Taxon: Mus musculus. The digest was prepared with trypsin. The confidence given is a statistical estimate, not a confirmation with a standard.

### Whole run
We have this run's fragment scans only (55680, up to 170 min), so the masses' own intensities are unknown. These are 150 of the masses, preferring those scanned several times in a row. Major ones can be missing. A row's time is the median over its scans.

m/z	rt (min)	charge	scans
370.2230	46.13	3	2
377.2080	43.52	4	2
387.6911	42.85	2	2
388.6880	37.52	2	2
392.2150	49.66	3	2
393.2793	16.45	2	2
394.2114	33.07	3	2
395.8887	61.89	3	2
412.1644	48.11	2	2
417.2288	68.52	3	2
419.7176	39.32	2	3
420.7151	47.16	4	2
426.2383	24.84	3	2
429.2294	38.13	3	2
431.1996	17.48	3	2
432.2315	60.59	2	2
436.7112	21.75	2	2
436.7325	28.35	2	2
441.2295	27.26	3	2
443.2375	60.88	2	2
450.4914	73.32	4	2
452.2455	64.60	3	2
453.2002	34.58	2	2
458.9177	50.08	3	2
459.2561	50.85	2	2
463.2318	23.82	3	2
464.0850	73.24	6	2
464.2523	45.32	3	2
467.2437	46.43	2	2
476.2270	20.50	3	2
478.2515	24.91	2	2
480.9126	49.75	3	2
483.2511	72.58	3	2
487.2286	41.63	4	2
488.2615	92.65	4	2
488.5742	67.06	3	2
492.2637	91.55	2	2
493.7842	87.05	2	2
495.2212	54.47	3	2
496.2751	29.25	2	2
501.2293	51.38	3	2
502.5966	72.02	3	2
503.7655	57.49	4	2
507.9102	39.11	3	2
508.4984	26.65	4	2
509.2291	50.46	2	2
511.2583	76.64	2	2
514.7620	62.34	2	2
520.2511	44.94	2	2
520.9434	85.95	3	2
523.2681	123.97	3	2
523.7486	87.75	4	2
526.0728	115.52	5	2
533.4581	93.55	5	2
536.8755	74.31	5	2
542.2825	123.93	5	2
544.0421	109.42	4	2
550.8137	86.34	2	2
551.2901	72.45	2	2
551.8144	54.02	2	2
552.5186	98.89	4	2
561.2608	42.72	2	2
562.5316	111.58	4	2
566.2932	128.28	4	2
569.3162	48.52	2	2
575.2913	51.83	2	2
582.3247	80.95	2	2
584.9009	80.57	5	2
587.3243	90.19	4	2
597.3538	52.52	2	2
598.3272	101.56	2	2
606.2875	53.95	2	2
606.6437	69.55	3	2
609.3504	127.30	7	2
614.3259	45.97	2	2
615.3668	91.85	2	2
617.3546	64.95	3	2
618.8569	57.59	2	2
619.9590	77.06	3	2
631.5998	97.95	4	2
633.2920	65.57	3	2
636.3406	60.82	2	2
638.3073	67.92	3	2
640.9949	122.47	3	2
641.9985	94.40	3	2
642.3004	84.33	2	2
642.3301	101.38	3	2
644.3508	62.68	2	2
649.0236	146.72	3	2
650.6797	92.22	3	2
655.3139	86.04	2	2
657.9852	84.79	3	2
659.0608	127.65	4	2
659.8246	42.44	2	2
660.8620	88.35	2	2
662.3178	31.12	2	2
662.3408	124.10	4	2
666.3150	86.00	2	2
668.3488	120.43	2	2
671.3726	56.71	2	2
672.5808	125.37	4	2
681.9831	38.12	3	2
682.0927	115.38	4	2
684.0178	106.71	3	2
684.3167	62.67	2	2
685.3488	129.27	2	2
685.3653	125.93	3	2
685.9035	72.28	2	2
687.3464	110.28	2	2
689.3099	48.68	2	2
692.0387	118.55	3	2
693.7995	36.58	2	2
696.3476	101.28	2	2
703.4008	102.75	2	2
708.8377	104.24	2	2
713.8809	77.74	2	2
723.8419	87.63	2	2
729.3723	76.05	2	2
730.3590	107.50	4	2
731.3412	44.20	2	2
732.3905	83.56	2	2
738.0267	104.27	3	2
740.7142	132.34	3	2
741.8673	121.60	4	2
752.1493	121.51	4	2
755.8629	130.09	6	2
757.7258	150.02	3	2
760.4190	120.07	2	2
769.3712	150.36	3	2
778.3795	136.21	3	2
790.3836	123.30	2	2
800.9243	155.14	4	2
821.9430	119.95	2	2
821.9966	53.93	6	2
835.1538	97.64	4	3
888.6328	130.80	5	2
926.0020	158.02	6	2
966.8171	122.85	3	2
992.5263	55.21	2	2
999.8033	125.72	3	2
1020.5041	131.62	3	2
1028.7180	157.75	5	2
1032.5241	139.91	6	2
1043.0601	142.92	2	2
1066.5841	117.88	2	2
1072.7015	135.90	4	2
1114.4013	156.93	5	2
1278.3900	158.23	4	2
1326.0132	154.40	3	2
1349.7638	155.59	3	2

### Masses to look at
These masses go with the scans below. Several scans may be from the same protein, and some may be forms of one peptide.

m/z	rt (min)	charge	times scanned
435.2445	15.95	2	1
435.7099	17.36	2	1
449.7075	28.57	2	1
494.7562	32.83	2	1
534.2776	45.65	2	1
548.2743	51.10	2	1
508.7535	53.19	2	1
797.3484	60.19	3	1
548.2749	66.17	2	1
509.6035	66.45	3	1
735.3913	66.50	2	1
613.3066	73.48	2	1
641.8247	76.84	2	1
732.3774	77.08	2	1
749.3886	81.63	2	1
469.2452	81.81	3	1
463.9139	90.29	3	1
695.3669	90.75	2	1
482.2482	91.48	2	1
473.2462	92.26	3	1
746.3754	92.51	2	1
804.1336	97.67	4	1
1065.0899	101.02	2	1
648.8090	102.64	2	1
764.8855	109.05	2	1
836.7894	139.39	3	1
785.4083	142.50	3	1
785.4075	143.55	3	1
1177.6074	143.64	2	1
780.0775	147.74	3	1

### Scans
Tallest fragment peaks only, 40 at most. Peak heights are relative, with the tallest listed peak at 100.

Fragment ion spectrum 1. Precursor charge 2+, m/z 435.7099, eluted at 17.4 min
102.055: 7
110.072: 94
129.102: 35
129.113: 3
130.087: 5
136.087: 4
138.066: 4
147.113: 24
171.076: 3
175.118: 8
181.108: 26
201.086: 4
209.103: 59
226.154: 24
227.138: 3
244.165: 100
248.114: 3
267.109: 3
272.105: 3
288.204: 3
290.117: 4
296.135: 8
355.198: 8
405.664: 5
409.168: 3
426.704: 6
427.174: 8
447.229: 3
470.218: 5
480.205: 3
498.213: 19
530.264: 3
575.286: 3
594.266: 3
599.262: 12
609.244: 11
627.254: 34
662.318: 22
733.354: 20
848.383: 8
Sequences that fit:
1. HASMAEPK | confident
Matched peaks:
102.055: 7 imm E
110.072: 94 imm H
129.102: 35 y1-H2O
129.113: 3 unassigned
130.087: 5 y1-NH3
136.087: 4 unassigned
138.066: 4 unassigned
147.113: 24 y1
171.076: 3 unassigned
175.118: 8 unassigned
181.108: 26 a2
201.086: 4 AE internal
209.103: 59 b2
226.154: 24 y2-H2O
227.138: 3 y2-NH3
244.165: 100 y2
248.114: 3 unassigned
267.109: 3 unassigned
272.105: 3 ASM-H2O internal
288.204: 3 unassigned
290.117: 4 ASM internal
296.135: 8 b3
355.198: 8 y3-H2O
405.664: 5 unassigned
409.168: 3 b4-H2O
426.704: 6 p-H2O++
427.174: 8 b4
447.229: 3 unassigned
470.218: 5 a5
480.205: 3 b5-H2O
498.213: 19 b5
530.264: 3 unassigned
575.286: 3 y5
594.266: 3 unassigned
599.262: 12 a6
609.244: 11 b6-H2O
627.254: 34 b6
662.318: 22 y6
733.354: 20 y7
848.383: 8 unassigned

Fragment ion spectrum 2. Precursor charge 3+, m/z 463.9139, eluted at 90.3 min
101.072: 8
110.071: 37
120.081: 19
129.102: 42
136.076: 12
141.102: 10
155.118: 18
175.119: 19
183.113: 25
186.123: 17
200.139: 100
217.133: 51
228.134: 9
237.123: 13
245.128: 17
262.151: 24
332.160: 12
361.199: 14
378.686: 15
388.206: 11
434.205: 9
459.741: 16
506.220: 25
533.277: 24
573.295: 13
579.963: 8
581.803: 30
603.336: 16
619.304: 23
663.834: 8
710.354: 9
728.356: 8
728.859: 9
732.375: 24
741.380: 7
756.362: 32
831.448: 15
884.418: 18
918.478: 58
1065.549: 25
Sequences that fit:
1. NLPFSVENKWR | confident
Matched peaks:
101.072: 8 unassigned
110.071: 37 unassigned
120.081: 19 imm F
129.102: 42 unassigned
136.076: 12 unassigned
141.102: 10 unassigned
155.118: 18 unassigned
175.119: 19 y1
183.113: 25 unassigned
186.123: 17 unassigned
200.139: 100 a2
217.133: 51 PF-CO internal
228.134: 9 b2
237.123: 13 unassigned
245.128: 17 PF internal
262.151: 24 unassigned
332.160: 12 PFS internal
361.199: 14 y2
378.686: 15 unassigned
388.206: 11 y9+++
434.205: 9 unassigned
459.741: 16 y7++
506.220: 25 unassigned
533.277: 24 y8++
573.295: 13 y9-NH3++
579.963: 8 unassigned
581.803: 30 y9++
603.336: 16 y4
619.304: 23 unassigned
663.834: 8 unassigned
710.354: 9 unassigned
728.356: 8 unassigned
728.859: 9 unassigned
732.375: 24 y5
741.380: 7 unassigned
756.362: 32 unassigned
831.448: 15 y6
884.418: 18 b8-NH3
918.478: 58 y7
1065.549: 25 y8

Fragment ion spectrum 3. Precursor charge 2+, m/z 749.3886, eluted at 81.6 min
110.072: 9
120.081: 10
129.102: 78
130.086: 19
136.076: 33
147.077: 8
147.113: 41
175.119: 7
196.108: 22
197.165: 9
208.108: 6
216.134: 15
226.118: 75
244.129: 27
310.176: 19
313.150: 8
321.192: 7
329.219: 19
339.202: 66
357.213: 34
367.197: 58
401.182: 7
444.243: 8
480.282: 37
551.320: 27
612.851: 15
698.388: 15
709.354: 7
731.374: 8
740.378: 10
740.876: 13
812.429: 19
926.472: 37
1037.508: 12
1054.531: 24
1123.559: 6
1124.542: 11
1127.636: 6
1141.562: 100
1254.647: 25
Sequences that fit:
1. (fo)-SKLSQNNFALGYK | fairly confident
Matched peaks:
110.072: 9 unassigned
120.081: 10 imm F
129.102: 78 y1-H2O
130.086: 19 y1-NH3
136.076: 33 imm Y
147.077: 8 unassigned
147.113: 41 y1
175.119: 7 unassigned
196.108: 22 unassigned
197.165: 9 unassigned
208.108: 6 unassigned
216.134: 15 a2
226.118: 75 b2-H2O
244.129: 27 b2
310.176: 19 y2
313.150: 8 unassigned
321.192: 7 unassigned
329.219: 19 a3
339.202: 66 b3-H2O
357.213: 34 b3
367.197: 58 y3
401.182: 7 unassigned
444.243: 8 b4
480.282: 37 y4
551.320: 27 y5
612.851: 15 unassigned
698.388: 15 y6
709.354: 7 unassigned
731.374: 8 unassigned
740.378: 10 p-H2O++
740.876: 13 p-NH3++
812.429: 19 y7
926.472: 37 y8
1037.508: 12 y9-NH3
1054.531: 24 y9
1123.559: 6 y10-H2O
1124.542: 11 y10-NH3
1127.636: 6 unassigned
1141.562: 100 y10
1254.647: 25 y11

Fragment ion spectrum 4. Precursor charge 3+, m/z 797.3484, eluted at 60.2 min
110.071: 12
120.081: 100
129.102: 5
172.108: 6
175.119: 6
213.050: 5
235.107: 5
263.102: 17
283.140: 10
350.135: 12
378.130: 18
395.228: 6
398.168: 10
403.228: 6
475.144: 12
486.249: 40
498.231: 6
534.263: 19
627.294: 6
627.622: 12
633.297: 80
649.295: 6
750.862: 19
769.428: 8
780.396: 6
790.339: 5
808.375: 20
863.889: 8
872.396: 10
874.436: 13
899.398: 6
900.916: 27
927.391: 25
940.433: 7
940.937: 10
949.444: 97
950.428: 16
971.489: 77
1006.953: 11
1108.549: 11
Sequences that fit:
1. (fo)-SDFDPGQDTYQHPPKDSSGQR | tentative
2. S(fo)DFDPGQDTYQHPPKDSSGQR | doubtful
Matched peaks, assuming the first:
110.071: 12 imm H
120.081: 100 imm F
129.102: 5 unassigned
172.108: 6 unassigned
175.119: 6 y1
213.050: 5 b2-H2O
235.107: 5 DF-CO internal
263.102: 17 DF internal
283.140: 10 PGQ internal
350.135: 12 a3
378.130: 18 b3
395.228: 6 unassigned
398.168: 10 DPGQ internal
403.228: 6 unassigned
475.144: 12 b4-H2O
486.249: 40 y9++
498.231: 6 unassigned
534.263: 19 y5
627.294: 6 unassigned
627.622: 12 unassigned
633.297: 80 unassigned
649.295: 6 y6
750.862: 19 y13++
769.428: 8 unassigned
780.396: 6 unassigned
790.339: 5 unassigned
808.375: 20 y14++
863.889: 8 y15-NH3++
872.396: 10 unassigned
874.436: 13 y8
899.398: 6 unassigned
900.916: 27 y16++
927.391: 25 unassigned
940.433: 7 y17-H2O++
940.937: 10 y17-NH3++
949.444: 97 y17++
950.428: 16 unassigned
971.489: 77 y9
1006.953: 11 y18++
1108.549: 11 y10

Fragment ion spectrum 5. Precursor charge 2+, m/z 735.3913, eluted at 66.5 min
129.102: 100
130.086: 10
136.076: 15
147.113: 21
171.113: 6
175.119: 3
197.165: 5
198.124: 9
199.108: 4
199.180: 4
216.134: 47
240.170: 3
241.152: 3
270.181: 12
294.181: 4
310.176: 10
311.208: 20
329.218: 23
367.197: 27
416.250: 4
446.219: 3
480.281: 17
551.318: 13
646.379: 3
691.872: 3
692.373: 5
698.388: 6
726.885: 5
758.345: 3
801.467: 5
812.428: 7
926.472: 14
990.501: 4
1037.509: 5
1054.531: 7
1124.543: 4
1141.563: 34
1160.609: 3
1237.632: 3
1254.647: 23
Compared with scan 3, the neutral mass is about 27.99 Da lighter. The peaks in common include scan 3's y4, y5, y6, y7, y8, y9, y10 and y11. Shifted by that mass: scan 3's b2 to 216.134, b3 to 329.218, b4 to 416.250.
Sequences that fit:
1. SKLSQNNFALGYK | confident
Matched peaks:
129.102: 100 y1-H2O
130.086: 10 y1-NH3
136.076: 15 imm Y
147.113: 21 y1
171.113: 6 LG internal
175.119: 3 unassigned
197.165: 5 unassigned
198.124: 9 b2-H2O
199.108: 4 b2-NH3
199.180: 4 unassigned
216.134: 47 b2
240.170: 3 unassigned
241.152: 3 unassigned
270.181: 12 unassigned
294.181: 4 unassigned
310.176: 10 y2
311.208: 20 b3-H2O
329.218: 23 b3
367.197: 27 y3
416.250: 4 b4
446.219: 3 unassigned
480.281: 17 y4
551.318: 13 y5
646.379: 3 unassigned
691.872: 3 y12++
692.373: 5 y12++ M+1
698.388: 6 y6
726.885: 5 unassigned
758.345: 3 unassigned
801.467: 5 unassigned
812.428: 7 y7
926.472: 14 y8
990.501: 4 b9
1037.509: 5 y9-NH3
1054.531: 7 y9
1124.543: 4 y10-NH3
1141.563: 34 y10
1160.609: 3 b11
1237.632: 3 unassigned
1254.647: 23 y11

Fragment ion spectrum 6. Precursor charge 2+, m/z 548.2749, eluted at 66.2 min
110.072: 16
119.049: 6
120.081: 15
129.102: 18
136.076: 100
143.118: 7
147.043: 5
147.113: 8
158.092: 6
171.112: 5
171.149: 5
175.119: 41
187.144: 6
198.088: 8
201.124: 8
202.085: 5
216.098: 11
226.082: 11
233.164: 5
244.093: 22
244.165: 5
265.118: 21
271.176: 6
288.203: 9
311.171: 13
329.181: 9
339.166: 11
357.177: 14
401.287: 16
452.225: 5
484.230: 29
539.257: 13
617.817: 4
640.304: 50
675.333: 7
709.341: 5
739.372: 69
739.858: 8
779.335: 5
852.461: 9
Sequences that fit:
1. (fo)-NTIVTSYNR | leaning
2. NT(fo)IVTSYNR | doubtful
Matched peaks, assuming the first:
110.072: 16 unassigned
119.049: 6 unassigned
120.081: 15 unassigned
129.102: 18 unassigned
136.076: 100 imm Y
143.118: 7 unassigned
147.043: 5 unassigned
147.113: 8 unassigned
158.092: 6 y1-NH3
171.112: 5 unassigned
171.149: 5 unassigned
175.119: 41 y1
187.144: 6 unassigned
198.088: 8 unassigned
201.124: 8 VT internal
202.085: 5 unassigned
216.098: 11 a2
226.082: 11 b2-H2O
233.164: 5 unassigned
244.093: 22 b2
244.165: 5 unassigned
265.118: 21 unassigned
271.176: 6 unassigned
288.203: 9 unassigned
311.171: 13 unassigned
329.181: 9 a3
339.166: 11 b3-H2O
357.177: 14 b3
401.287: 16 unassigned
452.225: 5 y3
484.230: 29 unassigned
539.257: 13 y4
617.817: 4 unassigned
640.304: 50 y5
675.333: 7 unassigned
709.341: 5 unassigned
739.372: 69 y6
739.858: 8 unassigned
779.335: 5 unassigned
852.461: 9 y7

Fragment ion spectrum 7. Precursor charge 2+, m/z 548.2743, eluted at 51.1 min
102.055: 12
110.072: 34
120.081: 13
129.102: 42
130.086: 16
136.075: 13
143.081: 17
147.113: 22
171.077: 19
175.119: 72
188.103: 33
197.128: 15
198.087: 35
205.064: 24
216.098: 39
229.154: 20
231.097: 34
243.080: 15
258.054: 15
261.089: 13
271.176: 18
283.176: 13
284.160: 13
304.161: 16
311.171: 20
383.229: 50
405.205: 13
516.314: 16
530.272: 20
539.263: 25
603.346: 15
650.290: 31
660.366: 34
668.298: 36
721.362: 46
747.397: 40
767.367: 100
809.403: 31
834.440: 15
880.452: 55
Sequences that fit:
1. NTIVT(fo)SYNR | leaning
2. NTIVTS(fo)YNR | doubtful
Matched peaks, assuming the first:
102.055: 12 unassigned
110.072: 34 unassigned
120.081: 13 unassigned
129.102: 42 unassigned
130.086: 16 unassigned
136.075: 13 imm Y
143.081: 17 unassigned
147.113: 22 unassigned
171.077: 19 unassigned
175.119: 72 y1
188.103: 33 a2
197.128: 15 unassigned
198.087: 35 b2-H2O
205.064: 24 unassigned
216.098: 39 b2
229.154: 20 unassigned
231.097: 34 unassigned
243.080: 15 unassigned
258.054: 15 unassigned
261.089: 13 unassigned
271.176: 18 unassigned
283.176: 13 unassigned
284.160: 13 unassigned
304.161: 16 unassigned
311.171: 20 b3-H2O
383.229: 50 unassigned
405.205: 13 unassigned
516.314: 16 unassigned
530.272: 20 unassigned
539.263: 25 unassigned
603.346: 15 unassigned
650.290: 31 y5-H2O
660.366: 34 unassigned
668.298: 36 y5
721.362: 46 unassigned
747.397: 40 unassigned
767.367: 100 y6
809.403: 31 unassigned
834.440: 15 unassigned
880.452: 55 y7

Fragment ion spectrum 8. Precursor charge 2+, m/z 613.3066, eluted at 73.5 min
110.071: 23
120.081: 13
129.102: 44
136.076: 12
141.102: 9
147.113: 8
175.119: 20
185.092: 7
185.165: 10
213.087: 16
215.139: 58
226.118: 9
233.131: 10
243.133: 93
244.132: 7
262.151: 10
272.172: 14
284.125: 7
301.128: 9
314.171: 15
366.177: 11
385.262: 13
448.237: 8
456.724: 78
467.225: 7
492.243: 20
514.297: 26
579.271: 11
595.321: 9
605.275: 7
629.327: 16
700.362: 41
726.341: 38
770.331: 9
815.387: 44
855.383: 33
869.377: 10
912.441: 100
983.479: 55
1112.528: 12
Sequences that fit:
1. LEAPDADELPR | confident
Matched peaks:
110.071: 23 unassigned
120.081: 13 unassigned
129.102: 44 unassigned
136.076: 12 unassigned
141.102: 9 unassigned
147.113: 8 unassigned
175.119: 20 y1
185.092: 7 PD-CO internal
185.165: 10 unassigned
213.087: 16 PD internal
215.139: 58 a2
226.118: 9 unassigned
233.131: 10 unassigned
243.133: 93 b2
244.132: 7 unassigned
262.151: 10 unassigned
272.172: 14 y2
284.125: 7 APD internal
301.128: 9 unassigned
314.171: 15 b3
366.177: 11 unassigned
385.262: 13 unassigned
448.237: 8 unassigned
456.724: 78 y8++
467.225: 7 unassigned
492.243: 20 y9++
514.297: 26 y4
579.271: 11 b6-H2O
595.321: 9 unassigned
605.275: 7 unassigned
629.327: 16 y5
700.362: 41 y6
726.341: 38 unassigned
770.331: 9 unassigned
815.387: 44 y7
855.383: 33 unassigned
869.377: 10 unassigned
912.441: 100 y8
983.479: 55 y9
1112.528: 12 y10

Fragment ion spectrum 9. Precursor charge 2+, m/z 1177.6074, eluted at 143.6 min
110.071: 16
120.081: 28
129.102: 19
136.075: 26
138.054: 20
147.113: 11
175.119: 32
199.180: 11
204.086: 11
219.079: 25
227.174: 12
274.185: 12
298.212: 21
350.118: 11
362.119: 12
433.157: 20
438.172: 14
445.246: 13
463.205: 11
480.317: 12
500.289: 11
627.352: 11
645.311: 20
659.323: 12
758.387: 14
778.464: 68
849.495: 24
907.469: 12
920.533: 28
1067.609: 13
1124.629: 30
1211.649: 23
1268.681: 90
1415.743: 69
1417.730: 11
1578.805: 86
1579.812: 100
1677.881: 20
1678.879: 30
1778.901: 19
Sequences that fit:
1. LLAM(ox)MTVYFGSGFAAPFFIVR | fairly confident
2. LLAMM(ox)TVYFGSGFAAPFFIVR | doubtful
Matched peaks, assuming the first:
110.071: 16 unassigned
120.081: 28 imm F
129.102: 19 unassigned
136.075: 26 imm Y
138.054: 20 unassigned
147.113: 11 unassigned
175.119: 32 y1
199.180: 11 a2
204.086: 11 unassigned
219.079: 25 AM(ox) internal
227.174: 12 b2
274.185: 12 y2
298.212: 21 b3
350.118: 11 AM(ox)M internal
362.119: 12 unassigned
433.157: 20 unassigned
438.172: 14 unassigned
445.246: 13 b4
463.205: 11 LAM(ox)M internal
480.317: 12 unassigned
500.289: 11 unassigned
627.352: 11 unassigned
645.311: 20 unassigned
659.323: 12 b6-H2O
758.387: 14 b7-H2O
778.464: 68 y6
849.495: 24 y7
907.469: 12 unassigned
920.533: 28 y8
1067.609: 13 y9
1124.629: 30 y10
1211.649: 23 y11
1268.681: 90 y12
1415.743: 69 y13
1417.730: 11 unassigned
1578.805: 86 y14
1579.812: 100 y14 M+1
1677.881: 20 y15
1678.879: 30 y15 M+1
1778.901: 19 y16

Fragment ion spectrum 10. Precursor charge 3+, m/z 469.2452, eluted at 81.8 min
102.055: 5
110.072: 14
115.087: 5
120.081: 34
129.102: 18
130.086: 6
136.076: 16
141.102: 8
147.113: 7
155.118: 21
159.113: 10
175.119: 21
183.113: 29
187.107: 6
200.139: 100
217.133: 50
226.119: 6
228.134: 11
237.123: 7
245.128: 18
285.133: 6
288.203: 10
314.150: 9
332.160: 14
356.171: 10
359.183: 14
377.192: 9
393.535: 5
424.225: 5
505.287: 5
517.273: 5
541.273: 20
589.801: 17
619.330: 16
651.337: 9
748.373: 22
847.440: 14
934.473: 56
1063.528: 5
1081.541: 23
Relative to scan 2, this peptide measures about 15.99 Da heavier. The peaks in common include scan 2's b2 and y1. Moved by the same mass: that scan's y2 to 377.192, y4 to 619.330, y5 to 748.373, y6 to 847.440, y7 to 934.473.
Sequences that fit:
1. NLPFSVENKW(ox)R | fairly confident
Matched peaks:
102.055: 5 imm E
110.072: 14 unassigned
115.087: 5 unassigned
120.081: 34 imm F
129.102: 18 unassigned
130.086: 6 unassigned
136.076: 16 unassigned
141.102: 8 unassigned
147.113: 7 unassigned
155.118: 21 unassigned
159.113: 10 SV-CO internal
175.119: 21 y1
183.113: 29 unassigned
187.107: 6 SV internal
200.139: 100 a2
217.133: 50 PF-CO internal
226.119: 6 unassigned
228.134: 11 b2
237.123: 7 unassigned
245.128: 18 PF internal
285.133: 6 unassigned
288.203: 10 unassigned
314.150: 9 PFS-H2O internal
332.160: 14 PFS internal
356.171: 10 unassigned
359.183: 14 y2-H2O
377.192: 9 y2
393.535: 5 y9+++
424.225: 5 y6++
505.287: 5 y3
517.273: 5 unassigned
541.273: 20 y8++
589.801: 17 y9++
619.330: 16 y4
651.337: 9 unassigned
748.373: 22 y5
847.440: 14 y6
934.473: 56 y7
1063.528: 5 y8-H2O
1081.541: 23 y8

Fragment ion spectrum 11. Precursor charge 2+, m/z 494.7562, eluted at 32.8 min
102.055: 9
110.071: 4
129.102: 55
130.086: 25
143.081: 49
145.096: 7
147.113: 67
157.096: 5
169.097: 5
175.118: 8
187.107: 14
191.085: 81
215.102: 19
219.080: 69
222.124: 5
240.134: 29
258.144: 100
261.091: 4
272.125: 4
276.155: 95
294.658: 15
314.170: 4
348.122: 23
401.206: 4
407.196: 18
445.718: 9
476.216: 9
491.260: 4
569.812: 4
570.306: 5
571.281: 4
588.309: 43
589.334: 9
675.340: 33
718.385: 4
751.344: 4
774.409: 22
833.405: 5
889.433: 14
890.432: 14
Sequences that fit:
1. VDVSPTSQR | confident
Matched peaks:
102.055: 9 unassigned
110.071: 4 unassigned
129.102: 55 unassigned
130.086: 25 unassigned
143.081: 49 unassigned
145.096: 7 unassigned
147.113: 67 unassigned
157.096: 5 unassigned
169.097: 5 unassigned
175.118: 8 y1
187.107: 14 a2
191.085: 81 unassigned
215.102: 19 b2
219.080: 69 unassigned
222.124: 5 unassigned
240.134: 29 unassigned
258.144: 100 unassigned
261.091: 4 unassigned
272.125: 4 unassigned
276.155: 95 unassigned
294.658: 15 y5++
314.170: 4 b3
348.122: 23 unassigned
401.206: 4 b4
407.196: 18 unassigned
445.718: 9 unassigned
476.216: 9 unassigned
491.260: 4 y4
569.812: 4 unassigned
570.306: 5 unassigned
571.281: 4 y5-NH3
588.309: 43 y5
589.334: 9 unassigned
675.340: 33 y6
718.385: 4 unassigned
751.344: 4 unassigned
774.409: 22 y7
833.405: 5 unassigned
889.433: 14 y8
890.432: 14 y8 M+1

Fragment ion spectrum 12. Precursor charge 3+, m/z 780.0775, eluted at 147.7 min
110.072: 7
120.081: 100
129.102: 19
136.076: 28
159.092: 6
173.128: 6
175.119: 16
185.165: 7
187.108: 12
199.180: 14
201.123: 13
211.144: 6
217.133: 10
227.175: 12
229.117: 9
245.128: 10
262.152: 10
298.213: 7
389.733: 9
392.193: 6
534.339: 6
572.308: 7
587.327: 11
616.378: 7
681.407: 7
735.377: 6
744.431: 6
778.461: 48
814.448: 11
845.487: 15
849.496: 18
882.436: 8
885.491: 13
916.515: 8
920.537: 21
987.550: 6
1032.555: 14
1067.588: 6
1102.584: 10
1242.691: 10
Relative to scan 9, the neutral mass is about 15.99 Da lighter. Recurring here: scan 9's b2, b3, y1, y6, y7 and y8.
Sequences that fit:
1. LLAMMTVYFGSGFAAPFFIVR | fairly confident
Matched peaks:
110.072: 7 unassigned
120.081: 100 imm F
129.102: 19 unassigned
136.076: 28 imm Y
159.092: 6 unassigned
173.128: 6 TV-CO internal
175.119: 16 y1
185.165: 7 unassigned
187.108: 12 unassigned
199.180: 14 a2
201.123: 13 TV internal
211.144: 6 unassigned
217.133: 10 PF-CO internal
227.175: 12 b2
229.117: 9 unassigned
245.128: 10 PF internal
262.152: 10 unassigned
298.213: 7 b3
389.733: 9 y6++
392.193: 6 unassigned
534.339: 6 y4
572.308: 7 unassigned
587.327: 11 unassigned
616.378: 7 unassigned
681.407: 7 y5
735.377: 6 unassigned
744.431: 6 unassigned
778.461: 48 y6
814.448: 11 unassigned
845.487: 15 unassigned
849.496: 18 y7
882.436: 8 unassigned
885.491: 13 unassigned
916.515: 8 unassigned
920.537: 21 y8
987.550: 6 unassigned
1032.555: 14 unassigned
1067.588: 6 unassigned
1102.584: 10 unassigned
1242.691: 10 unassigned

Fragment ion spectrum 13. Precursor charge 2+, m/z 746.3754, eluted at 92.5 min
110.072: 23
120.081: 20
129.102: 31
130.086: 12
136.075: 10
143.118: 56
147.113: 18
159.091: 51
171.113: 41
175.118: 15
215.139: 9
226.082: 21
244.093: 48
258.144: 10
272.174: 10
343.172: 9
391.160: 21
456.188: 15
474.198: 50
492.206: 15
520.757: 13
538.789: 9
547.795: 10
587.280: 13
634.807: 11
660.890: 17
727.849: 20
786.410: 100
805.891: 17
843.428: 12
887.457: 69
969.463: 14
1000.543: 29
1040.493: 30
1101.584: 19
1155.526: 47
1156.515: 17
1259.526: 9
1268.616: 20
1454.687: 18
Sequences that fit:
1. (fo)-SQFTITPGSEQIR | leaning
2. S(fo)QFTITPGSEQIR | doubtful
Matched peaks, assuming the first:
110.072: 23 unassigned
120.081: 20 imm F
129.102: 31 unassigned
130.086: 12 unassigned
136.075: 10 unassigned
143.118: 56 unassigned
147.113: 18 unassigned
159.091: 51 unassigned
171.113: 41 unassigned
175.118: 15 y1
215.139: 9 TI internal
226.082: 21 b2-H2O
244.093: 48 b2
258.144: 10 unassigned
272.174: 10 unassigned
343.172: 9 unassigned
391.160: 21 b3
456.188: 15 unassigned
474.198: 50 b4-H2O
492.206: 15 b4
520.757: 13 unassigned
538.789: 9 unassigned
547.795: 10 unassigned
587.280: 13 b5-H2O
634.807: 11 unassigned
660.890: 17 unassigned
727.849: 20 unassigned
786.410: 100 y7
805.891: 17 unassigned
843.428: 12 unassigned
887.457: 69 y8
969.463: 14 unassigned
1000.543: 29 y9
1040.493: 30 unassigned
1101.584: 19 y10
1155.526: 47 unassigned
1156.515: 17 unassigned
1259.526: 9 unassigned
1268.616: 20 unassigned
1454.687: 18 unassigned

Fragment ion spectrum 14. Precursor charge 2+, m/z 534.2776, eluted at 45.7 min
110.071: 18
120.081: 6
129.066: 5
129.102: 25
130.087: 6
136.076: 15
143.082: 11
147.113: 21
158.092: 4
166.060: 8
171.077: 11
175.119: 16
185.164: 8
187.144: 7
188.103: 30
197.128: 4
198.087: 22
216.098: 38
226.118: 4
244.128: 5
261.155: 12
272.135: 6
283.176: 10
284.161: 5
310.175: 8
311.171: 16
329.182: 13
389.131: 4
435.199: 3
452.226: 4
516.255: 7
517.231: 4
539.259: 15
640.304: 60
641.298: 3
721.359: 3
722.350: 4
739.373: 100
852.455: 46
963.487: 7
Sequences that fit:
1. NTIVTSYNR | confident
Matched peaks:
110.071: 18 unassigned
120.081: 6 unassigned
129.066: 5 unassigned
129.102: 25 unassigned
130.087: 6 unassigned
136.076: 15 imm Y
143.082: 11 unassigned
147.113: 21 unassigned
158.092: 4 y1-NH3
166.060: 8 unassigned
171.077: 11 unassigned
175.119: 16 y1
185.164: 8 unassigned
187.144: 7 unassigned
188.103: 30 a2
197.128: 4 unassigned
198.087: 22 b2-H2O
216.098: 38 b2
226.118: 4 unassigned
244.128: 5 unassigned
261.155: 12 unassigned
272.135: 6 y2-NH3
283.176: 10 unassigned
284.161: 5 unassigned
310.175: 8 unassigned
311.171: 16 b3-H2O
329.182: 13 b3
389.131: 4 unassigned
435.199: 3 y3-NH3
452.226: 4 y3
516.255: 7 unassigned
517.231: 4 unassigned
539.259: 15 y4
640.304: 60 y5
641.298: 3 unassigned
721.359: 3 y6-H2O
722.350: 4 y6-NH3
739.373: 100 y6
852.455: 46 y7
963.487: 7 unassigned

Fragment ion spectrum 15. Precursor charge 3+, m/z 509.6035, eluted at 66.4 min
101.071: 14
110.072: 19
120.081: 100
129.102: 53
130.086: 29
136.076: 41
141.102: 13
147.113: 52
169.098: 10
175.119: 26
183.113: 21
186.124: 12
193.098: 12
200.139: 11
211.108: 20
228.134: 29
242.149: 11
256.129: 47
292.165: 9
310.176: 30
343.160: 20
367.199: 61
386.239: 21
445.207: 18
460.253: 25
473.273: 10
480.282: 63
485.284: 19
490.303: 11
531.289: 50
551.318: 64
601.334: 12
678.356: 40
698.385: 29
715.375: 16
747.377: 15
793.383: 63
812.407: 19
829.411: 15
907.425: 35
Sequences that fit:
1. SK(cam)LSQNNFALGYK | tentative
2. (cam)-SKLSQNNFALGYK | doubtful
Matched peaks, assuming the first:
101.071: 14 imm Q
110.072: 19 unassigned
120.081: 100 imm F
129.102: 53 y1-H2O
130.086: 29 y1-NH3
136.076: 41 imm Y
141.102: 13 unassigned
147.113: 52 y1
169.098: 10 unassigned
175.119: 26 unassigned
183.113: 21 unassigned
186.124: 12 unassigned
193.098: 12 unassigned
200.139: 11 unassigned
211.108: 20 unassigned
228.134: 29 b4-H2O++
242.149: 11 ALG internal
256.129: 47 b2-NH3
292.165: 9 b5-H2O++
310.176: 30 y2
343.160: 20 unassigned
367.199: 61 y3
386.239: 21 b3
445.207: 18 unassigned
460.253: 25 unassigned
473.273: 10 b4
480.282: 63 y4
485.284: 19 unassigned
490.303: 11 unassigned
531.289: 50 unassigned
551.318: 64 y5
601.334: 12 b5
678.356: 40 unassigned
698.385: 29 y6
715.375: 16 b6
747.377: 15 unassigned
793.383: 63 unassigned
812.407: 19 unassigned
829.411: 15 b7
907.425: 35 unassigned

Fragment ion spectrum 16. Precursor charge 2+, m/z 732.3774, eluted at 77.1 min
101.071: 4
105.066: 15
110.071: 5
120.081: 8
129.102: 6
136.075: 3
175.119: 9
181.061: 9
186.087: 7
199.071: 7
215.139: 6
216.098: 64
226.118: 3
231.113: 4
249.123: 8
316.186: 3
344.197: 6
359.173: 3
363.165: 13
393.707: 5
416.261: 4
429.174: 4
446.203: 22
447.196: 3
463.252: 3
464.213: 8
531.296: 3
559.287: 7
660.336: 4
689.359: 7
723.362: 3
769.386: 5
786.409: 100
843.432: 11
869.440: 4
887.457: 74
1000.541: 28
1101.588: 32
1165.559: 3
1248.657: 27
Sequences that fit:
1. SQFTITPGSEQIR | confident
Matched peaks:
101.071: 4 imm Q
105.066: 15 unassigned
110.071: 5 unassigned
120.081: 8 imm F
129.102: 6 unassigned
136.075: 3 unassigned
175.119: 9 y1
181.061: 9 unassigned
186.087: 7 unassigned
199.071: 7 b2-NH3
215.139: 6 TI internal
216.098: 64 b2
226.118: 3 unassigned
231.113: 4 FT-H2O internal
249.123: 8 FT internal
316.186: 3 TIT internal
344.197: 6 unassigned
359.173: 3 unassigned
363.165: 13 b3
393.707: 5 y7++
416.261: 4 y3
429.174: 4 unassigned
446.203: 22 b4-H2O
447.196: 3 unassigned
463.252: 3 FTIT internal
464.213: 8 b4
531.296: 3 unassigned
559.287: 7 b5-H2O
660.336: 4 b6-H2O
689.359: 7 y6
723.362: 3 unassigned
769.386: 5 y7-NH3
786.409: 100 y7
843.432: 11 unassigned
869.440: 4 y8-H2O
887.457: 74 y8
1000.541: 28 y9
1101.588: 32 y10
1165.559: 3 unassigned
1248.657: 27 y11

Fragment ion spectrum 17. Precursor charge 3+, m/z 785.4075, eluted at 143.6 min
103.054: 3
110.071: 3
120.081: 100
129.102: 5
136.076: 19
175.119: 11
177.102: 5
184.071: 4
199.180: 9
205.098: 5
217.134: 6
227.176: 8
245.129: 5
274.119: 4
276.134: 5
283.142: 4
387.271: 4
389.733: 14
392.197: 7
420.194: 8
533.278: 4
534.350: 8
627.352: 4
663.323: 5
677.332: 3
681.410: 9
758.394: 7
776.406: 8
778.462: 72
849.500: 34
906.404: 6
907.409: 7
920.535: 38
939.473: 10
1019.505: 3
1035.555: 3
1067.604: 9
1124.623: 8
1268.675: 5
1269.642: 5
Same neutral mass as scan 9, in a different charge state and at about the same time. A modification may sit on another residue here, which would move the fragments between the two sites. Shared peaks include scan 9's b2, y1, y6, y7, y8, y9, y10 and y12.
Sequences that fit:
1. LLAMM(ox)TVYFGSGFAAPFFIVR | tentative
2. LLAM(ox)MTVYFGSGFAAPFFIVR | tentative
Matched peaks, assuming the first:
103.054: 3 unassigned
110.071: 3 unassigned
120.081: 100 imm F
129.102: 5 unassigned
136.076: 19 imm Y
175.119: 11 y1
177.102: 5 FG-CO internal
184.071: 4 unassigned
199.180: 9 a2
205.098: 5 FG internal
217.134: 6 PF-CO internal
227.176: 8 b2
245.129: 5 PF internal
274.119: 4 unassigned
276.134: 5 GFA internal
283.142: 4 unassigned
387.271: 4 y3
389.733: 14 y6++
392.197: 7 PFF internal
420.194: 8 unassigned
533.278: 4 unassigned
534.350: 8 unassigned
627.352: 4 unassigned
663.323: 5 unassigned
677.332: 3 b6
681.410: 9 y5
758.394: 7 b7-H2O
776.406: 8 b7
778.462: 72 y6
849.500: 34 y7
906.404: 6 unassigned
907.409: 7 unassigned
920.535: 38 y8
939.473: 10 b8
1019.505: 3 unassigned
1035.555: 3 unassigned
1067.604: 9 y9
1124.623: 8 y10
1268.675: 5 y12
1269.642: 5 unassigned

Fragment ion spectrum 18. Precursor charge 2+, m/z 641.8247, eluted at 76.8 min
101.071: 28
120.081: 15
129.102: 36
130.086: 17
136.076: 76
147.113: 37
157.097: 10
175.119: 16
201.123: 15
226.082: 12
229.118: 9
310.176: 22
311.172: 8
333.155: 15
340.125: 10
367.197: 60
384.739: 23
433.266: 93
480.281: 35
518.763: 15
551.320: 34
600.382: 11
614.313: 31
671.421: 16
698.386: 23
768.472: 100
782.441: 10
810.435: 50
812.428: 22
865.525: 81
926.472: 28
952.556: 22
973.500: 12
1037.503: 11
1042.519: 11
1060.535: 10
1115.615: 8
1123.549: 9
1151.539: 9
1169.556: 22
Compared with scan 3, this peptide measures about 215.13 Da lighter. The peaks in common include scan 3's y1, y2, y3, y4, y5, y6, y7 and y8. Shifted by that mass: that scan's b4 to 229.118 (b2 here).
Sequences that fit:
1. LS(fo)QNNFALGYK | leaning
2. (fo)-LSQNNFALGYK | doubtful
Matched peaks, assuming the first:
101.071: 28 imm Q
120.081: 15 imm F
129.102: 36 y1-H2O
130.086: 17 y1-NH3
136.076: 76 imm Y
147.113: 37 y1
157.097: 10 unassigned
175.119: 16 unassigned
201.123: 15 a2
226.082: 12 unassigned
229.118: 9 b2
310.176: 22 y2
311.172: 8 unassigned
333.155: 15 NFA internal
340.125: 10 unassigned
367.197: 60 y3
384.739: 23 unassigned
433.266: 93 unassigned
480.281: 35 y4
518.763: 15 unassigned
551.320: 34 y5
600.382: 11 unassigned
614.313: 31 unassigned
671.421: 16 unassigned
698.386: 23 y6
768.472: 100 unassigned
782.441: 10 unassigned
810.435: 50 unassigned
812.428: 22 y7
865.525: 81 unassigned
926.472: 28 y8
952.556: 22 unassigned
973.500: 12 unassigned
1037.503: 11 y9-NH3
1042.519: 11 unassigned
1060.535: 10 unassigned
1115.615: 8 unassigned
1123.549: 9 unassigned
1151.539: 9 y10-H2O
1169.556: 22 y10

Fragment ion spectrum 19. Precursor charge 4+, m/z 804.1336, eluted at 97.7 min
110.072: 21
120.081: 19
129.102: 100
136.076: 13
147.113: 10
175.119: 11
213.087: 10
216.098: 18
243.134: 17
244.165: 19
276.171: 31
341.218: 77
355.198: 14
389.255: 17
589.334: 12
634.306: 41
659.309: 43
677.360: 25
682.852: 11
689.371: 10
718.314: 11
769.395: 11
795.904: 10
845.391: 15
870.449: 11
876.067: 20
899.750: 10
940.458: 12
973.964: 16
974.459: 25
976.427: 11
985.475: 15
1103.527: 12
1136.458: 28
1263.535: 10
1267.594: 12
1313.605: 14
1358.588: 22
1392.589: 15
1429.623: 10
Sequences that fit:
1. FKLEAPDADELPRSDFDPGQDTYQHPPK | fairly confident
Matched peaks:
110.072: 21 imm H
120.081: 19 imm F
129.102: 100 y1-H2O
136.076: 13 imm Y
147.113: 10 y1
175.119: 11 unassigned
213.087: 10 PD internal
216.098: 18 unassigned
243.134: 17 LE internal
244.165: 19 y2
276.171: 31 b2
341.218: 77 y3
355.198: 14 unassigned
389.255: 17 b3
589.334: 12 b5
634.306: 41 y11++
659.309: 43 unassigned
677.360: 25 unassigned
682.852: 11 unassigned
689.371: 10 unassigned
718.314: 11 PRSDFD internal
769.395: 11 y6
795.904: 10 unassigned
845.391: 15 unassigned
870.449: 11 y7
876.067: 20 unassigned
899.750: 10 unassigned
940.458: 12 unassigned
973.964: 16 b17++
974.459: 25 b17++ M+1
976.427: 11 unassigned
985.475: 15 y8
1103.527: 12 unassigned
1136.458: 28 unassigned
1263.535: 10 unassigned
1267.594: 12 unassigned
1313.605: 14 unassigned
1358.588: 22 unassigned
1392.589: 15 unassigned
1429.623: 10 unassigned

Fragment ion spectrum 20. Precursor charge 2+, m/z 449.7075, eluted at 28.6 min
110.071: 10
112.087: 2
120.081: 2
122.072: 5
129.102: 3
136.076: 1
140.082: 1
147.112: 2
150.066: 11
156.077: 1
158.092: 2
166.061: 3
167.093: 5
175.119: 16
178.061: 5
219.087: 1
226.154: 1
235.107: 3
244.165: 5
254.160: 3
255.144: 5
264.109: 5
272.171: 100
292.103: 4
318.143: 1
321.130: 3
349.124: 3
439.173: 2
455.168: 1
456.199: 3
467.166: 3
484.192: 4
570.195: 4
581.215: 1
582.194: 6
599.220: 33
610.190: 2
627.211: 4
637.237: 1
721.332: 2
Sequences that fit:
1. (fo)-HASMAEPK | tentative
Matched peaks:
110.071: 10 imm H
112.087: 2 unassigned
120.081: 2 unassigned
122.072: 5 unassigned
129.102: 3 y1-H2O
136.076: 1 unassigned
140.082: 1 unassigned
147.112: 2 y1
150.066: 11 unassigned
156.077: 1 unassigned
158.092: 2 unassigned
166.061: 3 b1
167.093: 5 unassigned
175.119: 16 unassigned
178.061: 5 unassigned
219.087: 1 b2-H2O
226.154: 1 y2-H2O
235.107: 3 unassigned
244.165: 5 y2
254.160: 3 unassigned
255.144: 5 unassigned
264.109: 5 unassigned
272.171: 100 unassigned
292.103: 4 unassigned
318.143: 1 unassigned
321.130: 3 unassigned
349.124: 3 unassigned
439.173: 2 unassigned
455.168: 1 b4
456.199: 3 unassigned
467.166: 3 unassigned
484.192: 4 unassigned
570.195: 4 unassigned
581.215: 1 unassigned
582.194: 6 unassigned
599.220: 33 unassigned
610.190: 2 unassigned
627.211: 4 unassigned
637.237: 1 b6-H2O
721.332: 2 unassigned

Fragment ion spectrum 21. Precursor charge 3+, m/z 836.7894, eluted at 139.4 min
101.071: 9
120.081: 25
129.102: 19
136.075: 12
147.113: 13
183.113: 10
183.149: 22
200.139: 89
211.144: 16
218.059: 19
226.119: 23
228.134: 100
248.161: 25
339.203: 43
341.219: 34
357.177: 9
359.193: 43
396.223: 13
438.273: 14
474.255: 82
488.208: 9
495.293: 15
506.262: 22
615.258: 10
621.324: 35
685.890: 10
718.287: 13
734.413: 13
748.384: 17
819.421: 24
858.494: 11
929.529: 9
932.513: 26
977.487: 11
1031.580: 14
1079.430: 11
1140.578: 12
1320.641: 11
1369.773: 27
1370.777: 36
Sequences that fit:
1. GC(cam)VGLSAPQLGVPLQVLALEFPDK | fairly confident
Matched peaks:
101.071: 9 imm Q
120.081: 25 imm F
129.102: 19 y1-H2O
136.075: 12 unassigned
147.113: 13 y1
183.113: 10 unassigned
183.149: 22 unassigned
200.139: 89 unassigned
211.144: 16 unassigned
218.059: 19 b2
226.119: 23 unassigned
228.134: 100 unassigned
248.161: 25 unassigned
339.203: 43 PQL internal
341.219: 34 unassigned
357.177: 9 unassigned
359.193: 43 y3
396.223: 13 PQLG internal
438.273: 14 unassigned
474.255: 82 unassigned
488.208: 9 unassigned
495.293: 15 PQLGV internal
506.262: 22 y4
615.258: 10 unassigned
621.324: 35 unassigned
685.890: 10 unassigned
718.287: 13 unassigned
734.413: 13 unassigned
748.384: 17 y6
819.421: 24 y7
858.494: 11 unassigned
929.529: 9 unassigned
932.513: 26 y8
977.487: 11 unassigned
1031.580: 14 y9
1079.430: 11 unassigned
1140.578: 12 unassigned
1320.641: 11 unassigned
1369.773: 27 y12
1370.777: 36 y12 M+1
Likely interfering peptide: NIIPFDQM(ox)TIDDLNEIFPETK/3 at m/z 837.08, with b2 228.134, y2 248.161, b3 341.219, b4 438.273, y4 474.255, y5 621.324, y6 734.413, y11 1320.641

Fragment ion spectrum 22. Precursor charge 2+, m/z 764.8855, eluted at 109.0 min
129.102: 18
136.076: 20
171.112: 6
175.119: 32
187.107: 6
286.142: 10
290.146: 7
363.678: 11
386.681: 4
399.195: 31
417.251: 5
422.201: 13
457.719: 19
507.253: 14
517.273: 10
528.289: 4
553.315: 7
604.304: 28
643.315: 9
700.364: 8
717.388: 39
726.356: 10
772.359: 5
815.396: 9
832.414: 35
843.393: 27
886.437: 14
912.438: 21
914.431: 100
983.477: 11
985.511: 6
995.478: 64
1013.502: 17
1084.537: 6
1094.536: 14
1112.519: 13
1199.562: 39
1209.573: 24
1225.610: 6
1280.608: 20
Relative to scan 8, the neutral mass is about 303.16 Da heavier. Shared peaks include scan 8's y1, y6, y7, y8, y9 and y10.
Sequences that fit:
1. (fo)-FKLEAPDADELPR | tentative
2. FK(fo)LEAPDADELPR | doubtful
Matched peaks, assuming the first:
129.102: 18 unassigned
136.076: 20 unassigned
171.112: 6 unassigned
175.119: 32 y1
187.107: 6 unassigned
286.142: 10 unassigned
290.146: 7 unassigned
363.678: 11 unassigned
386.681: 4 unassigned
399.195: 31 y7-H2O++
417.251: 5 b3
422.201: 13 unassigned
457.719: 19 unassigned
507.253: 14 unassigned
517.273: 10 unassigned
528.289: 4 b4-H2O
553.315: 7 unassigned
604.304: 28 y11-H2O++
643.315: 9 unassigned
700.364: 8 y6
717.388: 39 unassigned
726.356: 10 unassigned
772.359: 5 unassigned
815.396: 9 y7
832.414: 35 unassigned
843.393: 27 unassigned
886.437: 14 unassigned
912.438: 21 y8
914.431: 100 unassigned
983.477: 11 y9
985.511: 6 unassigned
995.478: 64 unassigned
1013.502: 17 unassigned
1084.537: 6 unassigned
1094.536: 14 unassigned
1112.519: 13 y10
1199.562: 39 unassigned
1209.573: 24 unassigned
1225.610: 6 y11
1280.608: 20 unassigned

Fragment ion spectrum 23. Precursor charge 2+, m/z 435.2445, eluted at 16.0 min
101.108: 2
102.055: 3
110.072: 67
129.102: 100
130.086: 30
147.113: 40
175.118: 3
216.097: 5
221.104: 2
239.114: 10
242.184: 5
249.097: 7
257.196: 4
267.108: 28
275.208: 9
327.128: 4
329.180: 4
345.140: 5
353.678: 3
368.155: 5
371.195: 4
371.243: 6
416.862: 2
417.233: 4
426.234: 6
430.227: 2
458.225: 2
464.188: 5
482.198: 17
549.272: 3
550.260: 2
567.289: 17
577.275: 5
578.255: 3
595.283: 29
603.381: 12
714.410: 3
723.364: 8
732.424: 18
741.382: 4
Sequences that fit:
1. HETNLKK | confident
Matched peaks:
101.108: 2 imm K
102.055: 3 imm E
110.072: 67 imm H
129.102: 100 y1-H2O
130.086: 30 y1-NH3
147.113: 40 y1
175.118: 3 unassigned
216.097: 5 TN internal
221.104: 2 unassigned
239.114: 10 a2
242.184: 5 LK internal
249.097: 7 b2-H2O
257.196: 4 y2-H2O
267.108: 28 b2
275.208: 9 y2
327.128: 4 ETN-H2O internal
329.180: 4 TNL internal
345.140: 5 ETN internal
353.678: 3 b6-NH3++
368.155: 5 b3
371.195: 4 unassigned
371.243: 6 unassigned
416.862: 2 unassigned
417.233: 4 unassigned
426.234: 6 unassigned
430.227: 2 unassigned
458.225: 2 ETNL internal
464.188: 5 b4-H2O
482.198: 17 b4
549.272: 3 unassigned
550.260: 2 unassigned
567.289: 17 a5
577.275: 5 b5-H2O
578.255: 3 b5-NH3
595.283: 29 b5
603.381: 12 y5
714.410: 3 y6-H2O
723.364: 8 unassigned
732.424: 18 y6
741.382: 4 unassigned

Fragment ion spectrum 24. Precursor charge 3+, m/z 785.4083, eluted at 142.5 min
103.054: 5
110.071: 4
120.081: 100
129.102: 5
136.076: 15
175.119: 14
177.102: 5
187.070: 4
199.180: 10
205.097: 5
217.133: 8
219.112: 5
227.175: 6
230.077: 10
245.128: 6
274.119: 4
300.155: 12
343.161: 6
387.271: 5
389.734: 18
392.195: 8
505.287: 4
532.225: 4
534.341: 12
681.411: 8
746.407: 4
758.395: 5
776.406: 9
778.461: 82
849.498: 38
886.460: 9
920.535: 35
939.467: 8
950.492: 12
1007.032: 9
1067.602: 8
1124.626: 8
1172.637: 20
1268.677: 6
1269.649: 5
The same neutral mass as scan 9, in a different charge state. A modification may sit on another residue here, which would move the fragments between the two sites. Recurring here: scan 9's b2, y1, y6, y7, y8, y9, y10 and y12.
Sequences that fit:
1. LLAMM(ox)TVYFGSGFAAPFFIVR | tentative
2. LLAM(ox)MTVYFGSGFAAPFFIVR | tentative
Matched peaks, assuming the first:
103.054: 5 unassigned
110.071: 4 unassigned
120.081: 100 imm F
129.102: 5 unassigned
136.076: 15 imm Y
175.119: 14 y1
177.102: 5 FG-CO internal
187.070: 4 unassigned
199.180: 10 a2
205.097: 5 FG internal
217.133: 8 PF-CO internal
219.112: 5 FA internal
227.175: 6 b2
230.077: 10 unassigned
245.128: 6 PF internal
274.119: 4 unassigned
300.155: 12 unassigned
343.161: 6 unassigned
387.271: 5 y3
389.734: 18 y6++
392.195: 8 PFF internal
505.287: 4 unassigned
532.225: 4 unassigned
534.341: 12 y4
681.411: 8 y5
746.407: 4 unassigned
758.395: 5 b7-H2O
776.406: 9 b7
778.461: 82 y6
849.498: 38 y7
886.460: 9 unassigned
920.535: 35 y8
939.467: 8 b8
950.492: 12 unassigned
1007.032: 9 unassigned
1067.602: 8 y9
1124.626: 8 y10
1172.637: 20 unassigned
1268.677: 6 y12
1269.649: 5 unassigned

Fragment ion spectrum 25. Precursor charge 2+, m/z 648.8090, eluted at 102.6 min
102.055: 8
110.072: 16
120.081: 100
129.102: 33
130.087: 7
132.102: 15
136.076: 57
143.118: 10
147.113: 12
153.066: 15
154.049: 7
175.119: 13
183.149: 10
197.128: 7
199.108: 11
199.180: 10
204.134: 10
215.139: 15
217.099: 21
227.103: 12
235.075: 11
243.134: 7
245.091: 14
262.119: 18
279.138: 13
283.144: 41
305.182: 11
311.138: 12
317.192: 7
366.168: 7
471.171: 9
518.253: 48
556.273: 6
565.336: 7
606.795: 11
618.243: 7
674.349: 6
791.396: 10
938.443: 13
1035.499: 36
Sequences that fit:
1. FNPET(fo)DFLTGK | fairly confident
Matched peaks:
102.055: 8 imm E
110.072: 16 unassigned
120.081: 100 imm F
129.102: 33 y1-H2O
130.087: 7 y1-NH3
132.102: 15 unassigned
136.076: 57 unassigned
143.118: 10 unassigned
147.113: 12 y1
153.066: 15 unassigned
154.049: 7 unassigned
175.119: 13 unassigned
183.149: 10 unassigned
197.128: 7 LT-H2O internal
199.108: 11 PE-CO internal
199.180: 10 unassigned
204.134: 10 y2
215.139: 15 LT internal
217.099: 21 unassigned
227.103: 12 PE internal
235.075: 11 unassigned
243.134: 7 unassigned
245.091: 14 b2-NH3
262.119: 18 b2
279.138: 13 unassigned
283.144: 41 unassigned
305.182: 11 y3
311.138: 12 unassigned
317.192: 7 unassigned
366.168: 7 unassigned
471.171: 9 PET(fo)D internal
518.253: 48 y9++
556.273: 6 unassigned
565.336: 7 y5
606.795: 11 unassigned
618.243: 7 PET(fo)DF internal
674.349: 6 unassigned
791.396: 10 y7-H2O
938.443: 13 y8
1035.499: 36 y9

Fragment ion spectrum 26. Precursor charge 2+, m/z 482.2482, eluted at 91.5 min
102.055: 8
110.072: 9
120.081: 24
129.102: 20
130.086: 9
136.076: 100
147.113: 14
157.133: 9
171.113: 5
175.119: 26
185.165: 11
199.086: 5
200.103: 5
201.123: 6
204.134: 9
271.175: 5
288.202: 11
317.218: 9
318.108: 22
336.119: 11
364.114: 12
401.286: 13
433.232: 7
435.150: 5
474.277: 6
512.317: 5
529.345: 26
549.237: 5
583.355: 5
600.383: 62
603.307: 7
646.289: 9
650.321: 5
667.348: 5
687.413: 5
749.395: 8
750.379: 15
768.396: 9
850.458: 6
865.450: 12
Sequences that fit:
1. (fo)-DGYAQILR | fairly confident
Matched peaks:
102.055: 8 unassigned
110.072: 9 unassigned
120.081: 24 unassigned
129.102: 20 unassigned
130.086: 9 unassigned
136.076: 100 imm Y
147.113: 14 unassigned
157.133: 9 unassigned
171.113: 5 unassigned
175.119: 26 y1
185.165: 11 unassigned
199.086: 5 unassigned
200.103: 5 AQ internal
201.123: 6 unassigned
204.134: 9 unassigned
271.175: 5 y2-NH3
288.202: 11 y2
317.218: 9 unassigned
318.108: 22 unassigned
336.119: 11 a3
364.114: 12 b3
401.286: 13 y3
433.232: 7 unassigned
435.150: 5 b4
474.277: 6 unassigned
512.317: 5 y4-NH3
529.345: 26 y4
549.237: 5 unassigned
583.355: 5 y5-NH3
600.383: 62 y5
603.307: 7 unassigned
646.289: 9 unassigned
650.321: 5 unassigned
667.348: 5 unassigned
687.413: 5 unassigned
749.395: 8 unassigned
750.379: 15 unassigned
768.396: 9 unassigned
850.458: 6 unassigned
865.450: 12 unassigned

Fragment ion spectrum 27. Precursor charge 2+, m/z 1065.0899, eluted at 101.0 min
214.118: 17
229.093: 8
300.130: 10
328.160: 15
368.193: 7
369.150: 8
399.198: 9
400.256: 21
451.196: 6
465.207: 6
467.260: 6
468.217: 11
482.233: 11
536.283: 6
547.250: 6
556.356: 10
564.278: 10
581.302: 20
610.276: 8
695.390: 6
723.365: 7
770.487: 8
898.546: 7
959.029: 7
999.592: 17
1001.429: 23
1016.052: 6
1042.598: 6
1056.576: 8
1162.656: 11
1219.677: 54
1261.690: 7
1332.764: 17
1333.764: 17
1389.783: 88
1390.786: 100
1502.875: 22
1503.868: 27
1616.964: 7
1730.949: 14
Sequences that fit:
1. VNNAS(fo)LIGLGYTQTLRPGVK | leaning
Matched peaks:
214.118: 17 b2
229.093: 8 NN internal
300.130: 10 NNA internal
328.160: 15 b3
368.193: 7 unassigned
369.150: 8 unassigned
399.198: 9 b4
400.256: 21 y4
451.196: 6 unassigned
465.207: 6 unassigned
467.260: 6 unassigned
468.217: 11 unassigned
482.233: 11 unassigned
536.283: 6 unassigned
547.250: 6 unassigned
556.356: 10 y5
564.278: 10 unassigned
581.302: 20 unassigned
610.276: 8 b6-NH3
695.390: 6 y13++
723.365: 7 b7-NH3
770.487: 8 y7
898.546: 7 y8
959.029: 7 unassigned
999.592: 17 y9
1001.429: 23 unassigned
1016.052: 6 unassigned
1042.598: 6 unassigned
1056.576: 8 p-NH3++
1162.656: 11 y10
1219.677: 54 y11
1261.690: 7 unassigned
1332.764: 17 y12
1333.764: 17 y12 M+1
1389.783: 88 y13
1390.786: 100 y13 M+1
1502.875: 22 y14
1503.868: 27 y14 M+1
1616.964: 7 unassigned
1730.949: 14 unassigned

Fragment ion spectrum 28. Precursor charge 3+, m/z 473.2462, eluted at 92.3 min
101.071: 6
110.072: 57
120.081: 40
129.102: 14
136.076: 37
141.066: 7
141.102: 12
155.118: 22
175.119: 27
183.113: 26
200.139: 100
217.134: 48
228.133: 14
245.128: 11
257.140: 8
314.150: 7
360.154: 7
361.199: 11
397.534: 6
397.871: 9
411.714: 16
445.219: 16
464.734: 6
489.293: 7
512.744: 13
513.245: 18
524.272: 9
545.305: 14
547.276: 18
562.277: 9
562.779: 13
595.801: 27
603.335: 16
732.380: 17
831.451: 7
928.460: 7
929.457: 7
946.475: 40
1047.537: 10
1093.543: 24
Relative to scan 2, this peptide measures about 28.00 Da heavier. Recurring here: scan 2's b2, y1, y2, y4, y5 and y6. Shifted by that mass, divided by the ion's charge: that scan's y7 to 946.475, y8 to 1093.543, y8++ to 547.276, y9++ to 595.801, y9+++ to 397.534.
Sequences that fit:
1. NLPFS(fo)VENKWR | fairly confident
Matched peaks:
101.071: 6 unassigned
110.072: 57 unassigned
120.081: 40 imm F
129.102: 14 unassigned
136.076: 37 unassigned
141.066: 7 unassigned
141.102: 12 unassigned
155.118: 22 unassigned
175.119: 27 y1
183.113: 26 unassigned
200.139: 100 a2
217.134: 48 PF-CO internal
228.133: 14 b2
245.128: 11 PF internal
257.140: 8 unassigned
314.150: 7 unassigned
360.154: 7 PFS(fo) internal
361.199: 11 y2
397.534: 6 y9+++
397.871: 9 y9+++ M+1
411.714: 16 unassigned
445.219: 16 unassigned
464.734: 6 y7-H2O++
489.293: 7 y3
512.744: 13 unassigned
513.245: 18 unassigned
524.272: 9 unassigned
545.305: 14 unassigned
547.276: 18 y8++
562.277: 9 unassigned
562.779: 13 unassigned
595.801: 27 y9++
603.335: 16 y4
732.380: 17 y5
831.451: 7 y6
928.460: 7 y7-H2O
929.457: 7 y7-NH3
946.475: 40 y7
1047.537: 10 unassigned
1093.543: 24 y8

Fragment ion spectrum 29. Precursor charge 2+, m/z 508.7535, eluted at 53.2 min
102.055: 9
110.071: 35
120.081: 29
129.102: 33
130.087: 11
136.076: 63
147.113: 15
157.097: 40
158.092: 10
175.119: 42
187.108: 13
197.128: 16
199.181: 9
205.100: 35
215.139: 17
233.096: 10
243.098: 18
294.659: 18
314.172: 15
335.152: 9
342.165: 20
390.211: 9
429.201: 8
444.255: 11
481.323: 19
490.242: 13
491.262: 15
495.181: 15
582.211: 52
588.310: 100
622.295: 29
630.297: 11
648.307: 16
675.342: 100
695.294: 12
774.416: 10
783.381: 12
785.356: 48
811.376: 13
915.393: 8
Relative to scan 11, the neutral mass is about 27.99 Da heavier. Shared peaks include that scan's y1, y4, y5, y5++, y6 and y7. Shifted by that mass: that scan's b2 to 243.098, b3 to 342.165, b4 to 429.201.
Sequences that fit:
1. (fo)-VDVSPTSQR | fairly confident
Matched peaks:
102.055: 9 unassigned
110.071: 35 unassigned
120.081: 29 unassigned
129.102: 33 unassigned
130.087: 11 unassigned
136.076: 63 unassigned
147.113: 15 unassigned
157.097: 40 unassigned
158.092: 10 y1-NH3
175.119: 42 y1
187.108: 13 unassigned
197.128: 16 unassigned
199.181: 9 unassigned
205.100: 35 unassigned
215.139: 17 unassigned
233.096: 10 unassigned
243.098: 18 b2
294.659: 18 y5++
314.172: 15 a3
335.152: 9 unassigned
342.165: 20 b3
390.211: 9 y3
429.201: 8 b4
444.255: 11 unassigned
481.323: 19 unassigned
490.242: 13 unassigned
491.262: 15 y4
495.181: 15 unassigned
582.211: 52 unassigned
588.310: 100 y5
622.295: 29 unassigned
630.297: 11 unassigned
648.307: 16 unassigned
675.342: 100 y6
695.294: 12 unassigned
774.416: 10 y7
783.381: 12 unassigned
785.356: 48 unassigned
811.376: 13 unassigned
915.393: 8 unassigned

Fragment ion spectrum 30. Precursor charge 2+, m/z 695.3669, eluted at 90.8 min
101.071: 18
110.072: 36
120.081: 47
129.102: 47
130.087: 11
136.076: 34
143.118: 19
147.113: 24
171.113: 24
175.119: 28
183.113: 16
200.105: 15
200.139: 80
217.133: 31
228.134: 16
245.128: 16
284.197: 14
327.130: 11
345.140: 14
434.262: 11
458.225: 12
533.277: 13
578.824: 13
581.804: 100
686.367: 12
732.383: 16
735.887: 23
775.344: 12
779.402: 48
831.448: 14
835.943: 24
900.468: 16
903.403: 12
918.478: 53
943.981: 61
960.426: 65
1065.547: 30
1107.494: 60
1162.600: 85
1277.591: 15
The same neutral mass as scan 2, in a different charge state and at about the same time. The peaks in common include that scan's b2, y1, y5, y6, y7, y8, y8++ and y9++.
Sequences that fit:
1. NLPFSVENKWR | confident
Matched peaks:
101.071: 18 unassigned
110.072: 36 unassigned
120.081: 47 imm F
129.102: 47 unassigned
130.087: 11 unassigned
136.076: 34 unassigned
143.118: 19 unassigned
147.113: 24 unassigned
171.113: 24 unassigned
175.119: 28 y1
183.113: 16 unassigned
200.105: 15 unassigned
200.139: 80 a2
217.133: 31 PF-CO internal
228.134: 16 b2
245.128: 16 PF internal
284.197: 14 unassigned
327.130: 11 unassigned
345.140: 14 unassigned
434.262: 11 unassigned
458.225: 12 unassigned
533.277: 13 y8++
578.824: 13 unassigned
581.804: 100 y9++
686.367: 12 p-H2O++
732.383: 16 y5
735.887: 23 unassigned
775.344: 12 unassigned
779.402: 48 unassigned
831.448: 14 y6
835.943: 24 unassigned
900.468: 16 y7-H2O
903.403: 12 unassigned
918.478: 53 y7
943.981: 61 unassigned
960.426: 65 unassigned
1065.547: 30 y8
1107.494: 60 unassigned
1162.600: 85 y9
1277.591: 15 unassigned

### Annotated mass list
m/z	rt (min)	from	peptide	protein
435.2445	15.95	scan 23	HETNLKK	Aco2
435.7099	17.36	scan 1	HASMAEPK	B2m
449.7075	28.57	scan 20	(fo)-HASMAEPK (only a guess)	B2m, if the peptide is right
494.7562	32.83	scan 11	VDVSPTSQR	Aco2
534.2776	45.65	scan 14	NTIVTSYNR	Aco2
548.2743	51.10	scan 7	NTIVT(fo)SYNR (site uncertain)	Aco2
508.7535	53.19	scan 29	(fo)-VDVSPTSQR	Aco2
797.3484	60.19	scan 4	(fo)-SDFDPGQDTYQHPPKDSSGQR (site uncertain)	Aco2
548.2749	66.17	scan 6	(fo)-NTIVTSYNR (site uncertain)	Aco2
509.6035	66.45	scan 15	SK(cam)LSQNNFALGYK (only a guess)	Vdac3, if the peptide is right
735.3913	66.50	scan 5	SKLSQNNFALGYK	Vdac3
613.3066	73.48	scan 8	LEAPDADELPR	Aco2
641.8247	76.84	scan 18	LS(fo)QNNFALGYK (site uncertain)	Vdac3
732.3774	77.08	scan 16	SQFTITPGSEQIR	Aco2
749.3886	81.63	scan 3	(fo)-SKLSQNNFALGYK	Vdac3
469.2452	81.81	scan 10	NLPFSVENKW(ox)R	Cox7c
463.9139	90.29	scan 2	NLPFSVENKWR	Cox7c
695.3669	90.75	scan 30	NLPFSVENKWR	Cox7c
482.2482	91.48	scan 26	(fo)-DGYAQILR	Aco2
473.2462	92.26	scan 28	NLPFS(fo)VENKWR	Cox7c
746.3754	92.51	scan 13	(fo)-SQFTITPGSEQIR (site uncertain)	Aco2
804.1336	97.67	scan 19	FKLEAPDADELPRSDFDPGQDTYQHPPK	Aco2
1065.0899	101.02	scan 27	VNNAS(fo)LIGLGYTQTLRPGVK (uncertain)	Vdac3, if the peptide is right
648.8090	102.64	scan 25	FNPET(fo)DFLTGK	Aco2
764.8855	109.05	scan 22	(fo)-FKLEAPDADELPR (uncertain)	Aco2, if the peptide is right
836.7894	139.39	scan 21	GC(cam)VGLSAPQLGVPLQVLALEFPDK	Pdf
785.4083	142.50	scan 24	LLAMM(ox)TVYFGSGFAAPFFIVR (site uncertain)	Cox7c
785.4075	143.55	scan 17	LLAMM(ox)TVYFGSGFAAPFFIVR (site uncertain)	Cox7c
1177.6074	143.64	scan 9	LLAM(ox)MTVYFGSGFAAPFFIVR (site uncertain)	Cox7c
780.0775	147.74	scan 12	LLAMMTVYFGSGFAAPFFIVR	Cox7c

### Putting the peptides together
- Scans 2, 9, 10, 12, 17, 24, 28 and 30: 2 peptides of Cytochrome c oxidase subunit 7C, mitochondrial (Cox7c, P17665). These scans cover residues 26-57 of its 63 residues.
- Scans 3, 5 and 18: 2 peptides of Non-selective voltage-gated ion channel VDAC3 (Vdac3, Q60931). These scans cover residues 162-174 of its 283 residues. Scans 15 and 27 may belong here too.
- Scans 4, 6, 7, 8, 11, 13, 14, 16, 19, 23, 25, 26 and 29: 9 peptides of Aconitate hydratase, mitochondrial (Aco2, Q99KI0). These scans cover residues 412-424, 430-437, 466-474, 507-517, 522-564 and 695-701 of its 780 residues. Scan 22 may belong here too.